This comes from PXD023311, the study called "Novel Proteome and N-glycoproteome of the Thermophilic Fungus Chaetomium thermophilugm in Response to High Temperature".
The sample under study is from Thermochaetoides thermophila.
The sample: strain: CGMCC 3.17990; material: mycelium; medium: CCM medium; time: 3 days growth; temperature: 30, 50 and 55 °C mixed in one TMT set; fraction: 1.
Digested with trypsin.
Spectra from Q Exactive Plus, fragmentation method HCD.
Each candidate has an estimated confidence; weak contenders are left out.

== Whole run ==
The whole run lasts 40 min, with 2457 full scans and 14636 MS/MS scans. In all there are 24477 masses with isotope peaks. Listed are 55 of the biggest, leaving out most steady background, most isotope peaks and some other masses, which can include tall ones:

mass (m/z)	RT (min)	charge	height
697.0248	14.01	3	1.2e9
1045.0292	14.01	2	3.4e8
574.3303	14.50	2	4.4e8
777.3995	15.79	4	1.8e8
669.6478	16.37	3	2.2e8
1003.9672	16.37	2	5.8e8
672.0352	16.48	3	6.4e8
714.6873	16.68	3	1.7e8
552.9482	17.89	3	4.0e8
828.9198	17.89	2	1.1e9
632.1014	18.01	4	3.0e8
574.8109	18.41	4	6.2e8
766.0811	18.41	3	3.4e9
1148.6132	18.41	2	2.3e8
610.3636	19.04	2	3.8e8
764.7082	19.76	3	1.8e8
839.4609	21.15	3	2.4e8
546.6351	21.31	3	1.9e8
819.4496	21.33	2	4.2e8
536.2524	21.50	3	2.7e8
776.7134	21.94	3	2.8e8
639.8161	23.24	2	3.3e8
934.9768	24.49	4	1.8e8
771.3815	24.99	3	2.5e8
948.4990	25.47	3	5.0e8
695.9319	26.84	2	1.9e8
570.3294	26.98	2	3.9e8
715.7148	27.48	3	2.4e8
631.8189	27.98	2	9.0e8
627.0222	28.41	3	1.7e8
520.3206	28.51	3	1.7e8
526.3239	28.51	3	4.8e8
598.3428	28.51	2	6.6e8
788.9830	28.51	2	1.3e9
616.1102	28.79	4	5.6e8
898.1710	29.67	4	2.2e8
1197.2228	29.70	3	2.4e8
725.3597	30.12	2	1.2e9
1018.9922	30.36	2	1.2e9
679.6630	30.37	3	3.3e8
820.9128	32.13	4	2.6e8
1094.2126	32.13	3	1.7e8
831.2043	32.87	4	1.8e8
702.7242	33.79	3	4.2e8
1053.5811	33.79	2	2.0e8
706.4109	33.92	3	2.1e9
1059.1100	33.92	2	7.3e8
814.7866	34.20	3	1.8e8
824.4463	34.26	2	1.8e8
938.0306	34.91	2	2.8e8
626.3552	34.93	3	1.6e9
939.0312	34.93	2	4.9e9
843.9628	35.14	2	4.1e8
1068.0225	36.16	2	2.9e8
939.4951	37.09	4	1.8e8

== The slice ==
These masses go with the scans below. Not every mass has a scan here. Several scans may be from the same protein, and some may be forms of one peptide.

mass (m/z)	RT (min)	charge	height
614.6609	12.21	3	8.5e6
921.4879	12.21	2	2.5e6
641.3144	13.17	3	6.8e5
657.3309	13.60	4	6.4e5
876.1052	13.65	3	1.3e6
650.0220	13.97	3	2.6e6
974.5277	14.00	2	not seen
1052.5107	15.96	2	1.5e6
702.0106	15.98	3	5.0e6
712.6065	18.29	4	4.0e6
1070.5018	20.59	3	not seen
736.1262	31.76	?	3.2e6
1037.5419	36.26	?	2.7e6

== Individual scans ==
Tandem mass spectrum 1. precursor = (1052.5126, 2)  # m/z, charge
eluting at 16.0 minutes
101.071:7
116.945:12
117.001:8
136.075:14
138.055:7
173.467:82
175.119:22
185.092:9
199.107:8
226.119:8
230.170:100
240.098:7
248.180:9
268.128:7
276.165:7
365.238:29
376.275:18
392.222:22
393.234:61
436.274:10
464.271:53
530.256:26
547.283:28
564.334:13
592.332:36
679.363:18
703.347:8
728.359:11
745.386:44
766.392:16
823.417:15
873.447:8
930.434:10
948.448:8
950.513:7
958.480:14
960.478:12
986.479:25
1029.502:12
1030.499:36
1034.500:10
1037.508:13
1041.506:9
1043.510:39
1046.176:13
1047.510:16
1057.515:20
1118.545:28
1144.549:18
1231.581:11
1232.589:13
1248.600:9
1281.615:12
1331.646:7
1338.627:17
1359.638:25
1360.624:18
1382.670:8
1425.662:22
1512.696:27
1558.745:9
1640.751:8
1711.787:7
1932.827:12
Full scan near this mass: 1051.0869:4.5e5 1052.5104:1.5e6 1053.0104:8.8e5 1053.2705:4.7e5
Ranked matches:
1) (+229.16)-YAQSSGYASSQPTPSSTR - very high
Source protein: mitogen-activated protein kinase (CTHT_0022860, G0S4H6, Chaetomium thermophilum)
Assignments: [(101.071, "Imm-Q"), (136.075, "Imm-Y"), (175.119, "y1"), (185.092, "int PS"), (199.107, "int PT"), (226.119, "int QP"), (230.170, "cleaved tag"), (276.165, "y2"), (365.238, "a1"), (393.234, "b1"), (436.274, "a2"), (464.271, "b2"), (530.256, "y5-NH3"), (547.283, "y5"), (564.334, "a3"), (592.332, "b3"), (679.363, "b4"), (728.359, "y7-NH3"), (745.386, "y7"), (766.392, "b5"), (823.417, "b6"), (873.447, "y8"), (958.480, "a7"), (960.478, "y9"), (986.479, "b7"), (1029.502, "y10-H2O"), (1043.510, "parent-H2O 2+"), (1047.510, "y10"), (1057.515, "b8"), (1118.545, "y11"), (1144.549, "b9"), (1231.581, "b10"), (1232.589, "b10 isotope"), (1281.615, "y12"), (1331.646, "a11"), (1338.627, "y13"), (1359.638, "b11"), (1425.662, "y14"), (1512.696, "y15"), (1640.751, "y16"), (1711.787, "y17")]

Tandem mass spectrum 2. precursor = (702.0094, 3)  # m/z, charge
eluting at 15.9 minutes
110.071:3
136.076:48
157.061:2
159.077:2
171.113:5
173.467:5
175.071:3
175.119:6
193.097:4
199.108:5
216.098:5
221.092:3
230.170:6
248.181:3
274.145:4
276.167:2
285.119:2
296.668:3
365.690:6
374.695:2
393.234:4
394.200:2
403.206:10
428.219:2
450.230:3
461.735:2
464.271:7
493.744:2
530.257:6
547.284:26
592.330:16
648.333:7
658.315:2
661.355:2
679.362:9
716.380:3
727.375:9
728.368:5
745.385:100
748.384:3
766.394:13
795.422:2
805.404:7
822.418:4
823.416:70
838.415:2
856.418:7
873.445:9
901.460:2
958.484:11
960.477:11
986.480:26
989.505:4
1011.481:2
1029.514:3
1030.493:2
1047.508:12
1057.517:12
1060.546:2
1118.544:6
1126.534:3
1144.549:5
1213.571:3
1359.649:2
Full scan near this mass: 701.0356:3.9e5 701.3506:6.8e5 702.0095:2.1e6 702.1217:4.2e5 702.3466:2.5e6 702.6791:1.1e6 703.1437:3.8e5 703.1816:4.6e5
The same neutral mass as scan 1, in a different charge state and at about the same time. The peaks in common include scan 1's y1, y2, y5, y7, y8, y9, y10 and y11.
Ranked matches:
1) (+229.16)-YAQSSGYASSQPTPSSTR - very high
Source protein: mitogen-activated protein kinase (CTHT_0022860, G0S4H6, Chaetomium thermophilum)
Assignments: [(136.076, "Imm-Y"), (157.061, "int SS-H2O"), (159.077, "int AS"), (171.113, "int PT-CO"), (175.071, "int SS"), (175.119, "y1"), (193.097, "int GY-CO"), (199.108, "int PT"), (216.098, "int QS"), (221.092, "int GY"), (230.170, "cleaved tag"), (274.145, "y5 2+"), (276.167, "y2"), (393.234, "b1"), (428.219, "y8-H2O 2+"), (450.230, "y4"), (464.271, "b2"), (530.257, "y5-NH3"), (547.284, "y5"), (592.330, "b3"), (648.333, "y6"), (661.355, "b4-H2O"), (679.362, "b4"), (727.375, "y7-H2O"), (745.385, "y7"), (748.384, "b5-H2O"), (766.394, "b5"), (795.422, "a6"), (805.404, "b6-H2O"), (823.416, "b6"), (856.418, "y8-NH3"), (873.445, "y8"), (958.484, "a7"), (960.477, "y9"), (986.480, "b7"), (1047.508, "y10"), (1057.517, "b8"), (1118.544, "y11"), (1126.534, "b9-H2O"), (1144.549, "b9"), (1213.571, "b10-H2O"), (1359.649, "b11")]

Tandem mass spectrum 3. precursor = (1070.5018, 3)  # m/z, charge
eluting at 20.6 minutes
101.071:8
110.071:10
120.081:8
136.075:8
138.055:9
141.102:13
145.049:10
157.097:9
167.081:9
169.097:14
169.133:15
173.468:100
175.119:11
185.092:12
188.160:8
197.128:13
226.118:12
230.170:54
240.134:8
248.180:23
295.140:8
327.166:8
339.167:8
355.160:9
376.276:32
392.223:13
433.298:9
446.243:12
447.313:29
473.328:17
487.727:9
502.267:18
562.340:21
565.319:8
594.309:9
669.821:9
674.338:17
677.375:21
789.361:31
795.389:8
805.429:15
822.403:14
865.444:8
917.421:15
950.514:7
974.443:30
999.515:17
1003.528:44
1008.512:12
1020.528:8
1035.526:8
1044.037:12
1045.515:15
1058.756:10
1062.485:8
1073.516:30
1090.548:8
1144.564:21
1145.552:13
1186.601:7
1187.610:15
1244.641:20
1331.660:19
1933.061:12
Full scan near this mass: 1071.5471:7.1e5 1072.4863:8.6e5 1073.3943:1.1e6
Ranked matches:
1) (+229.16)-DTPMDQGVASM(+15.99)TSPSQSGPSPTQDDAK(+229.16) - very high
Source protein: Uncharacterized protein (CTHT_0054750, G0SBT8, Chaetomium thermophilum)
Assignments: [(101.071, "Imm-Q"), (157.097, "int GV"), (167.081, "int SP-H2O"), (185.092, "int SP"), (230.170, "cleaved tag"), (327.166, "int PTQ"), (339.167, "int GPSP"), (376.276, "y1"), (446.243, "b2"), (447.313, "y2"), (502.267, "y7 2+"), (562.340, "y3"), (594.309, "y9 2+"), (674.338, "b4"), (677.375, "y4"), (789.361, "b5"), (805.429, "y5"), (822.403, "y14 2+"), (917.421, "b6"), (974.443, "b7"), (1003.528, "y7"), (1045.515, "a8"), (1073.516, "b8"), (1090.548, "y8"), (1144.564, "b9"), (1187.610, "y9"), (1244.641, "y10"), (1331.660, "y11")]

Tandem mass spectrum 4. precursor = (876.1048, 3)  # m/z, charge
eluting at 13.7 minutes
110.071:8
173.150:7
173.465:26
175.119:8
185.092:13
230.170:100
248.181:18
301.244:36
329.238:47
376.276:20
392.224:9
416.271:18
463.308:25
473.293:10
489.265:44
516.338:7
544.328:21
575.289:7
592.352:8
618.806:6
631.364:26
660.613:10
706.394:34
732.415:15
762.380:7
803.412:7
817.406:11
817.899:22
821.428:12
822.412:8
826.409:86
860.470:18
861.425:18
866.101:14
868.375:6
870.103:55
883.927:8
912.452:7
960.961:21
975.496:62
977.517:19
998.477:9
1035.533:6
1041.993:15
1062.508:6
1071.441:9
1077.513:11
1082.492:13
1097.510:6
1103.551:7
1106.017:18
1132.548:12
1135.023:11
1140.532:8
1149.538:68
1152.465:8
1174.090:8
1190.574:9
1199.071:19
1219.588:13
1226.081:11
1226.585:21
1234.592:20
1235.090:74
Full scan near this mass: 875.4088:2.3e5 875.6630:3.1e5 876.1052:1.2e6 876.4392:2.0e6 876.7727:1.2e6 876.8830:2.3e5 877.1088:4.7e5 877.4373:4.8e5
Ranked matches:
1) (+229.16)-VSGASTQDQSTVSGDRDNESK(+229.16) - very high
Source protein: FCP1 homology domain-containing protein (CTHT_0056880, G0SCE0, Chaetomium thermophilum)
Assignments: [(230.170, "cleaved tag"), (301.244, "a1"), (329.238, "b1"), (376.276, "y1"), (416.271, "b2"), (463.308, "y2"), (473.293, "b3"), (489.265, "y6 2+"), (516.338, "a4"), (544.328, "b4"), (575.289, "y8 2+"), (592.352, "y3"), (618.806, "y9 2+"), (631.364, "b5"), (706.394, "y4"), (732.415, "b6"), (762.380, "y12 2+"), (803.412, "y5-H2O"), (817.406, "y13-H2O 2+"), (817.899, "y13-NH3 2+"), (821.428, "y5"), (826.409, "y13 2+"), (860.470, "b7"), (870.103, "parent-H2O 3+"), (883.927, "y14 2+"), (960.961, "b17 2+"), (975.496, "b8"), (977.517, "y6"), (998.477, "y16 2+"), (1041.993, "y17 2+"), (1077.513, "y18 2+"), (1097.510, "y19-NH3 2+"), (1103.551, "b9"), (1106.017, "y19 2+"), (1132.548, "y8-NH3"), (1140.532, "y20-H2O 2+"), (1149.538, "y20 2+"), (1219.588, "y9-NH3")]

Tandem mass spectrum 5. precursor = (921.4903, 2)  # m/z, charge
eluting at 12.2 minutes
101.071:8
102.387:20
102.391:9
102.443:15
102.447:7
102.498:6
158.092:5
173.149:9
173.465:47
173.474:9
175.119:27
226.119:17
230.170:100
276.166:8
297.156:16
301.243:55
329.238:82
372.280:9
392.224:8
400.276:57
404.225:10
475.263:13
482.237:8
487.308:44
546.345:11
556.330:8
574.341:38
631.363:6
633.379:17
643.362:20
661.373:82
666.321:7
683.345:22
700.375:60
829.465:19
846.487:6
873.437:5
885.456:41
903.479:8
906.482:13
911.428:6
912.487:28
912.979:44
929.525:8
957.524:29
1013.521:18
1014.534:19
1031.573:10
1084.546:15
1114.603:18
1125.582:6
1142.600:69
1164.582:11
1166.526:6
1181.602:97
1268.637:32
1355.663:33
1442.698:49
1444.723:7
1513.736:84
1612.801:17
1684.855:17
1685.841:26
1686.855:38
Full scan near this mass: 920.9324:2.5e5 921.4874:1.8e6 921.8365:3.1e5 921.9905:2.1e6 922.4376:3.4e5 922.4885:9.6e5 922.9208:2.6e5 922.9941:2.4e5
Ranked matches:
1) (+229.16)-VASSSPAQGQPQAQTR - very high
Source protein: Peroxisomal ATPase PEX1 (CTHT_0057230, G0SCH3, Chaetomium thermophilum)
Assignments: [(101.071, "Imm-Q"), (158.092, "y1-NH3"), (175.119, "y1"), (226.119, "int QP"), (230.170, "cleaved tag"), (276.166, "y2"), (297.156, "int PAQ"), (301.243, "a1"), (329.238, "b1"), (372.280, "a2"), (400.276, "b2"), (404.225, "y3"), (475.263, "y4"), (482.237, "int PAQGQ"), (487.308, "b3"), (546.345, "a4"), (556.330, "b4-H2O"), (574.341, "b4"), (633.379, "a5"), (643.362, "b5-H2O"), (661.373, "b5"), (683.345, "y6-NH3"), (700.375, "y6"), (829.465, "b7"), (885.456, "y8"), (912.487, "parent-H2O 2+"), (912.979, "parent-NH3 2+"), (929.525, "a8"), (957.524, "b8"), (1013.521, "y9"), (1014.534, "b9"), (1084.546, "y10"), (1114.603, "a10"), (1125.582, "b10-NH3"), (1142.600, "b10"), (1164.582, "y11-NH3"), (1181.602, "y11"), (1268.637, "y12"), (1355.663, "y13"), (1442.698, "y14"), (1513.736, "y15")]

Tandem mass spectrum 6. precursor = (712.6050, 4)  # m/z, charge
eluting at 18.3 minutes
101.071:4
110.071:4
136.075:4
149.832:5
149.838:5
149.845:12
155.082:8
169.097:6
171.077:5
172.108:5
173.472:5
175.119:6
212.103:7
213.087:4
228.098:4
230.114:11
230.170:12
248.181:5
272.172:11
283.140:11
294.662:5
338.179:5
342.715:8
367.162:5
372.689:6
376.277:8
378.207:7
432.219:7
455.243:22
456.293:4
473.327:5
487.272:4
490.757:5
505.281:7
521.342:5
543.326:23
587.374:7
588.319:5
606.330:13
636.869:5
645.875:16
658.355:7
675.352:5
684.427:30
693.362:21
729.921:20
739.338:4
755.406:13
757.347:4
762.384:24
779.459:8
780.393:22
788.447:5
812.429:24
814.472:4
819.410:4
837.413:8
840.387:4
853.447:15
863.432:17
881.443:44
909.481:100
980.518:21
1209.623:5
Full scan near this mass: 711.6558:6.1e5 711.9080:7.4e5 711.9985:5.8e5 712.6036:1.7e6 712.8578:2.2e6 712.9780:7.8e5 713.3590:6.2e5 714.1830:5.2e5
Ranked matches:
1) (+229.16)-SSTTSSTPGQGTSTQTQAPGPDSALPR at M+1 - high
Source protein: Ubiquitin-like domain-containing protein (CTHT_0068080, G0SGZ2, Chaetomium thermophilum)
Assignments: [(101.071, "Imm-Q"), (155.082, "int PG"), (169.097, "int AP"), (175.119, "y1"), (212.103, "int TQ-H2O"), (213.087, "int PD"), (230.114, "int TQ"), (230.170, "cleaved tag"), (272.172, "y2"), (283.140, "int PGQ"), (367.162, "int PGPD"), (378.207, "y7 2+"), (455.243, "y9 2+"), (456.293, "y4"), (487.272, "b3-H2O"), (505.281, "b3"), (543.326, "y5"), (588.319, "b4-H2O"), (606.330, "b4"), (658.355, "y6"), (675.352, "b5-H2O"), (693.362, "b5"), (755.406, "y7"), (762.384, "b6-H2O"), (780.393, "b6"), (812.429, "y8"), (853.447, "a7"), (863.432, "b7-H2O"), (881.443, "b7"), (909.481, "y9"), (980.518, "y10"), (1209.623, "y12")]

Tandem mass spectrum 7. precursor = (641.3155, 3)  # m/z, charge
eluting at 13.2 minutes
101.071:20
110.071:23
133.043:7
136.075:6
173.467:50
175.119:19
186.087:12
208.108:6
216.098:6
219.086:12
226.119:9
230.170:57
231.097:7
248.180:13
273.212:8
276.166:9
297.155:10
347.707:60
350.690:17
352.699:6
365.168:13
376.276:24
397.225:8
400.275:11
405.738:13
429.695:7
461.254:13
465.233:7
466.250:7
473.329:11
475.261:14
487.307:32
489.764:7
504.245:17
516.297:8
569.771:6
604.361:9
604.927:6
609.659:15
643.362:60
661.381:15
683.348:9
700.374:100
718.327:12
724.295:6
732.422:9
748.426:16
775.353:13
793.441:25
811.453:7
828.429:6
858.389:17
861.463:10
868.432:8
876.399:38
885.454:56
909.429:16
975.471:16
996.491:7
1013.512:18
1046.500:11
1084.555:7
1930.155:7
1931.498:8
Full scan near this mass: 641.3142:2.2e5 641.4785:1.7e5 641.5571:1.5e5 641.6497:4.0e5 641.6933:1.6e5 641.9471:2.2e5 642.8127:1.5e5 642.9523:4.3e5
Relative to scan 5, the neutral mass is about 79.96 Da heavier. The peaks in common include scan 5's b3, y1, y2, y4, y6, y8, y9 and y10. Moved by the same mass: scan 5's b7 to 909.429.
Ranked matches:
1) (+229.16)-VASSS(+79.97)PAQGQPQAQTR - moderate
2) (+229.16)-VASS(+79.97)SPAQGQPQAQTR - very low
Source protein: Peroxisomal ATPase PEX1 (CTHT_0057230, G0SCH3, Chaetomium thermophilum)
Assignments for the first candidate: [(101.071, "Imm-Q"), (175.119, "y1"), (230.170, "cleaved tag"), (276.166, "y2"), (297.155, "int PAQ"), (350.690, "y6 2+"), (400.275, "b2"), (475.261, "y4"), (487.307, "b3"), (643.362, "b5-H3PO4"), (683.348, "y6-NH3"), (700.374, "y6"), (811.453, "b7-H3PO4"), (828.429, "y7"), (868.432, "y8-NH3"), (885.454, "y8"), (909.429, "b7"), (996.491, "y9-NH3"), (1013.512, "y9"), (1084.555, "y10")]

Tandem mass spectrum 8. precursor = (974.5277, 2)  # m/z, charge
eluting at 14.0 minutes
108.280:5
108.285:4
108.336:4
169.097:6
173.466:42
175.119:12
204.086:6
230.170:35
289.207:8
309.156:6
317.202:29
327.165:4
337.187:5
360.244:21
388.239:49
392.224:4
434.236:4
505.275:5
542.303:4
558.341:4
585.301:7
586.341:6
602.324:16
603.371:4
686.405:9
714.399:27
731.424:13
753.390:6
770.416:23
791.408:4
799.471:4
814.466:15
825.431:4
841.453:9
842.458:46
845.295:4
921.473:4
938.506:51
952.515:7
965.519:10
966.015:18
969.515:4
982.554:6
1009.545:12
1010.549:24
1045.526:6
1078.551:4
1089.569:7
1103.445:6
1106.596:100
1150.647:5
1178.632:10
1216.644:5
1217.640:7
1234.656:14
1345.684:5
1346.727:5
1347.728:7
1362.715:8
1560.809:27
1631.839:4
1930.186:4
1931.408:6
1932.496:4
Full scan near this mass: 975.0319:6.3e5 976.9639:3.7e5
Ranked matches:
1) (+229.16)-SAPTQQPAPAPAPATTGR - very high
Source protein: SANT SWI3, ADA2, N-coR and TFIIIB'' DNA-binding domain-containing protein (CTHT_0072500, G0SFX6, Chaetomium thermophilum)
Assignments: [(169.097, "int AP"), (175.119, "y1"), (230.170, "cleaved tag"), (289.207, "a1"), (309.156, "int PTQ-H2O"), (317.202, "b1"), (327.165, "int PTQ"), (337.187, "int PAPA"), (360.244, "a2"), (388.239, "b2"), (434.236, "y4"), (505.275, "y5"), (558.341, "a4"), (585.301, "y6-NH3"), (586.341, "b4"), (602.324, "y6"), (686.405, "a5"), (714.399, "b5"), (753.390, "y8-NH3"), (770.416, "y8"), (814.466, "a6"), (825.431, "b6-NH3"), (841.453, "y9"), (842.458, "b6"), (921.473, "y10-NH3"), (938.506, "y10"), (965.519, "parent-H2O 2+"), (966.015, "parent-NH3 2+"), (982.554, "a8"), (1009.545, "y11"), (1010.549, "b8"), (1106.596, "y12"), (1150.647, "a10"), (1178.632, "b10"), (1216.644, "y13-H2O"), (1217.640, "y13-H2O isotope"), (1234.656, "y13"), (1345.684, "y14-NH3"), (1346.727, "b12"), (1347.728, "b12 isotope"), (1362.715, "y14"), (1560.809, "y16"), (1631.839, "y17")]

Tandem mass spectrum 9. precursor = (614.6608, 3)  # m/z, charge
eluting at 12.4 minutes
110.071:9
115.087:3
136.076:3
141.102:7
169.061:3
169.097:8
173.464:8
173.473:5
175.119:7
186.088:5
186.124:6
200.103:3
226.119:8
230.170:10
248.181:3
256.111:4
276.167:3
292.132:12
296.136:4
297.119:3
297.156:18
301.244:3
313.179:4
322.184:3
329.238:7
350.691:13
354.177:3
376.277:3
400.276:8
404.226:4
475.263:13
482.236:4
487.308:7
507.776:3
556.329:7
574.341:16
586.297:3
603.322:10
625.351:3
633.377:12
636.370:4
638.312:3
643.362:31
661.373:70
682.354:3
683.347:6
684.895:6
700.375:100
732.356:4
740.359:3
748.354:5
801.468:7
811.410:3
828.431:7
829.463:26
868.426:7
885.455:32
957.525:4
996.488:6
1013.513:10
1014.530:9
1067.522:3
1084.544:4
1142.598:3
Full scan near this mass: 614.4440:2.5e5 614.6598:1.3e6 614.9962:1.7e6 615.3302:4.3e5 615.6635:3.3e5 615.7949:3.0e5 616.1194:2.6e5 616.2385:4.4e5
Same neutral mass as scan 5, at another charge and at about the same time. Shared peaks include that scan's y1, y2, y3, y4, y6, y8, y9 and y10.
Ranked matches:
1) (+229.16)-VASSSPAQGQPQAQTR - very high
Source protein: Peroxisomal ATPase PEX1 (CTHT_0057230, G0SCH3, Chaetomium thermophilum)
Assignments: [(141.102, "int PA-CO"), (169.097, "int PA"), (175.119, "y1"), (186.088, "int QG"), (200.103, "int AQ"), (226.119, "int QP"), (230.170, "cleaved tag"), (276.167, "y2"), (297.156, "int PAQ"), (301.244, "a1"), (329.238, "b1"), (350.691, "y6 2+"), (354.177, "int QPQ"), (400.276, "b2"), (404.226, "y3"), (475.263, "y4"), (482.236, "int PAQGQ"), (487.308, "b3"), (556.329, "b4-H2O"), (574.341, "b4"), (586.297, "y5-NH3"), (603.322, "y5"), (633.377, "a5"), (643.362, "b5-H2O"), (661.373, "b5"), (683.347, "y6-NH3"), (700.375, "y6"), (801.468, "a7"), (811.410, "y7-NH3"), (828.431, "y7"), (829.463, "b7"), (868.426, "y8-NH3"), (885.455, "y8"), (957.525, "b8"), (996.488, "y9-NH3"), (1013.513, "y9"), (1067.522, "y10-NH3"), (1084.544, "y10"), (1142.598, "b10")]

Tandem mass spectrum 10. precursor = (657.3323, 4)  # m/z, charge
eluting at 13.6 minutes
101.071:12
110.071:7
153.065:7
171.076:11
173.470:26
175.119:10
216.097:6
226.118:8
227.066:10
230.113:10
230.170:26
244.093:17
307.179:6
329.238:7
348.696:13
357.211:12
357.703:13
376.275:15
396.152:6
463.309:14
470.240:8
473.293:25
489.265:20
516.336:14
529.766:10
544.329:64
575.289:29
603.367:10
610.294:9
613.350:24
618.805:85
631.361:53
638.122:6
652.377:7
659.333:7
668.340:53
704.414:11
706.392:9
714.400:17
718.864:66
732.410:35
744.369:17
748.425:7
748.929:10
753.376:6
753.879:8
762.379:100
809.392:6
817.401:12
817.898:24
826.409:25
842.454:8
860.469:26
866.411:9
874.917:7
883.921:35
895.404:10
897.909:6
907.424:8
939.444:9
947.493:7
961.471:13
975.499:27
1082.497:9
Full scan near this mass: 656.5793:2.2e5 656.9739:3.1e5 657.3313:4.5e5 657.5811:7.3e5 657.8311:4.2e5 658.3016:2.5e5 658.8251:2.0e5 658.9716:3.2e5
Same neutral mass as scan 4, at another charge and at about the same time. The peaks in common include that scan's y2, y4, y6 2+, y8 2+, y9 2+, y12 2+, y13 2+ and y14 2+.
Ranked matches:
1) (+229.16)-VSGASTQDQSTVSGDRDNESK(+229.16) - very high
Source protein: FCP1 homology domain-containing protein (CTHT_0056880, G0SCE0, Chaetomium thermophilum)
Assignments: [(101.071, "Imm-Q"), (216.097, "int QS"), (230.113, "int TQ"), (230.170, "cleaved tag"), (244.093, "int QD"), (329.238, "b1"), (376.275, "y1"), (463.309, "y2"), (473.293, "b3"), (489.265, "y6 2+"), (516.336, "a4"), (544.329, "b4"), (575.289, "y8 2+"), (603.367, "a5"), (610.294, "y9-NH3 2+"), (613.350, "b5-H2O"), (618.805, "y9 2+"), (631.361, "b5"), (659.333, "y10-H2O 2+"), (668.340, "y10 2+"), (704.414, "a6"), (706.392, "y4"), (714.400, "b6-H2O"), (718.864, "y11 2+"), (732.410, "b6"), (753.376, "y12-H2O 2+"), (753.879, "y12-H2O 2+ isotope"), (762.379, "y12 2+"), (817.401, "y13-H2O 2+"), (817.898, "y13-NH3 2+"), (826.409, "y13 2+"), (842.454, "b7-H2O"), (860.469, "b7"), (874.917, "y14-H2O 2+"), (883.921, "y14 2+"), (939.444, "y15-NH3 2+"), (975.499, "b8"), (1082.497, "b19 2+")]

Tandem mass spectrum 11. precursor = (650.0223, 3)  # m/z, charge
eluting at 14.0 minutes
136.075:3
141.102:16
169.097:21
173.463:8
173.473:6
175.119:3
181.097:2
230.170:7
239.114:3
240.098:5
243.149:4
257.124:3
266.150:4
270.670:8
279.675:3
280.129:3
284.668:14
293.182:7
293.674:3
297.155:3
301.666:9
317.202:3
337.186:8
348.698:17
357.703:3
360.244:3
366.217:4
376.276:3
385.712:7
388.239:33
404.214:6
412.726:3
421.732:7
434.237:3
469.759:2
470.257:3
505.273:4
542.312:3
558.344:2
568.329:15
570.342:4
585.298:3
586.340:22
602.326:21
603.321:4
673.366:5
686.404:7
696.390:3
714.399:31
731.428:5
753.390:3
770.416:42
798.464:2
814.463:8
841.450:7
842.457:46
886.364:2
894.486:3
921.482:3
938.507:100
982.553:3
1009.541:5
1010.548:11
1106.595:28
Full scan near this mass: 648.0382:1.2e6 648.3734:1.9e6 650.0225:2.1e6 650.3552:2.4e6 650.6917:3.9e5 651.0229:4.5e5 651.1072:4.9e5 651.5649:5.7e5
The same neutral mass as scan 8, in a different charge state and at about the same time. Recurring here: scan 8's y4, y5, y6, y8, y9, y10, y11 and y12.
Ranked matches:
1) (+229.16)-SAPTQQPAPAPAPATTGR - very high
Source protein: SANT SWI3, ADA2, N-coR and TFIIIB'' DNA-binding domain-containing protein (CTHT_0072500, G0SFX6, Chaetomium thermophilum)
Assignments: [(141.102, "int AP-CO"), (169.097, "int AP"), (175.119, "y1"), (230.170, "cleaved tag"), (257.124, "int QQ"), (266.150, "int PAP"), (297.155, "int QPA"), (301.666, "y6 2+"), (317.202, "b1"), (337.186, "y7 2+"), (360.244, "a2"), (385.712, "y8 2+"), (388.239, "b2"), (434.237, "y4"), (469.759, "y10 2+"), (505.273, "y5"), (558.344, "a4"), (568.329, "b4-H2O"), (585.298, "y6-NH3"), (586.340, "b4"), (602.326, "y6"), (673.366, "y7"), (686.404, "a5"), (696.390, "b5-H2O"), (714.399, "b5"), (753.390, "y8-NH3"), (770.416, "y8"), (814.463, "a6"), (841.450, "y9"), (842.457, "b6"), (938.507, "y10"), (982.553, "a8"), (1009.541, "y11"), (1010.548, "b8"), (1106.595, "y12")]

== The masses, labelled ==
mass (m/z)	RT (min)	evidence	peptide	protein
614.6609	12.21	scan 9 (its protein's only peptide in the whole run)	(+229.16)-VASSSPAQGQPQAQTR	Peroxisomal ATPase PEX1 (G0SCH3) (rests on one peptide)
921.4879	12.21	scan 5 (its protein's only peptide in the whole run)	(+229.16)-VASSSPAQGQPQAQTR	Peroxisomal ATPase PEX1 (G0SCH3) (rests on one peptide)
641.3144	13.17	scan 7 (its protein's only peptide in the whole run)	(+229.16)-VASSS(+79.97)PAQGQPQAQTR (site uncertain)	Peroxisomal ATPase PEX1 (G0SCH3) (rests on one peptide)
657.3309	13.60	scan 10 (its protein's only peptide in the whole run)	(+229.16)-VSGASTQDQSTVSGDRDNESK(+229.16)	FCP1 homology domain-containing protein (G0SCE0) (rests on one peptide)
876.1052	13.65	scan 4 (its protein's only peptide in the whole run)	(+229.16)-VSGASTQDQSTVSGDRDNESK(+229.16)	FCP1 homology domain-containing protein (G0SCE0) (rests on one peptide)
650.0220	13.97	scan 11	(+229.16)-SAPTQQPAPAPAPATTGR	SANT SWI3, ADA2, N-coR and TFIIIB'' DNA-binding domain-containing protein (G0SFX6)
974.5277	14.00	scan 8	(+229.16)-SAPTQQPAPAPAPATTGR	SANT SWI3, ADA2, N-coR and TFIIIB'' DNA-binding domain-containing protein (G0SFX6)
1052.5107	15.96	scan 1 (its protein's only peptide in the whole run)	(+229.16)-YAQSSGYASSQPTPSSTR	mitogen-activated protein kinase (G0S4H6) (rests on one peptide)
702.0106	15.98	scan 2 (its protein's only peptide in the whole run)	(+229.16)-YAQSSGYASSQPTPSSTR	mitogen-activated protein kinase (G0S4H6) (rests on one peptide)
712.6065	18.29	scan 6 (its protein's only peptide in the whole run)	(+229.16)-SSTTSSTPGQGTSTQTQAPGPDSALPR at M+1	Ubiquitin-like domain-containing protein (G0SGZ2) (rests on one peptide)
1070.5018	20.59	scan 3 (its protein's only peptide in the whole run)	(+229.16)-DTPMDQGVASM(+15.99)TSPSQSGPSPTQDDAK(+229.16)	Uncharacterized protein (G0SBT8) (rests on one peptide)
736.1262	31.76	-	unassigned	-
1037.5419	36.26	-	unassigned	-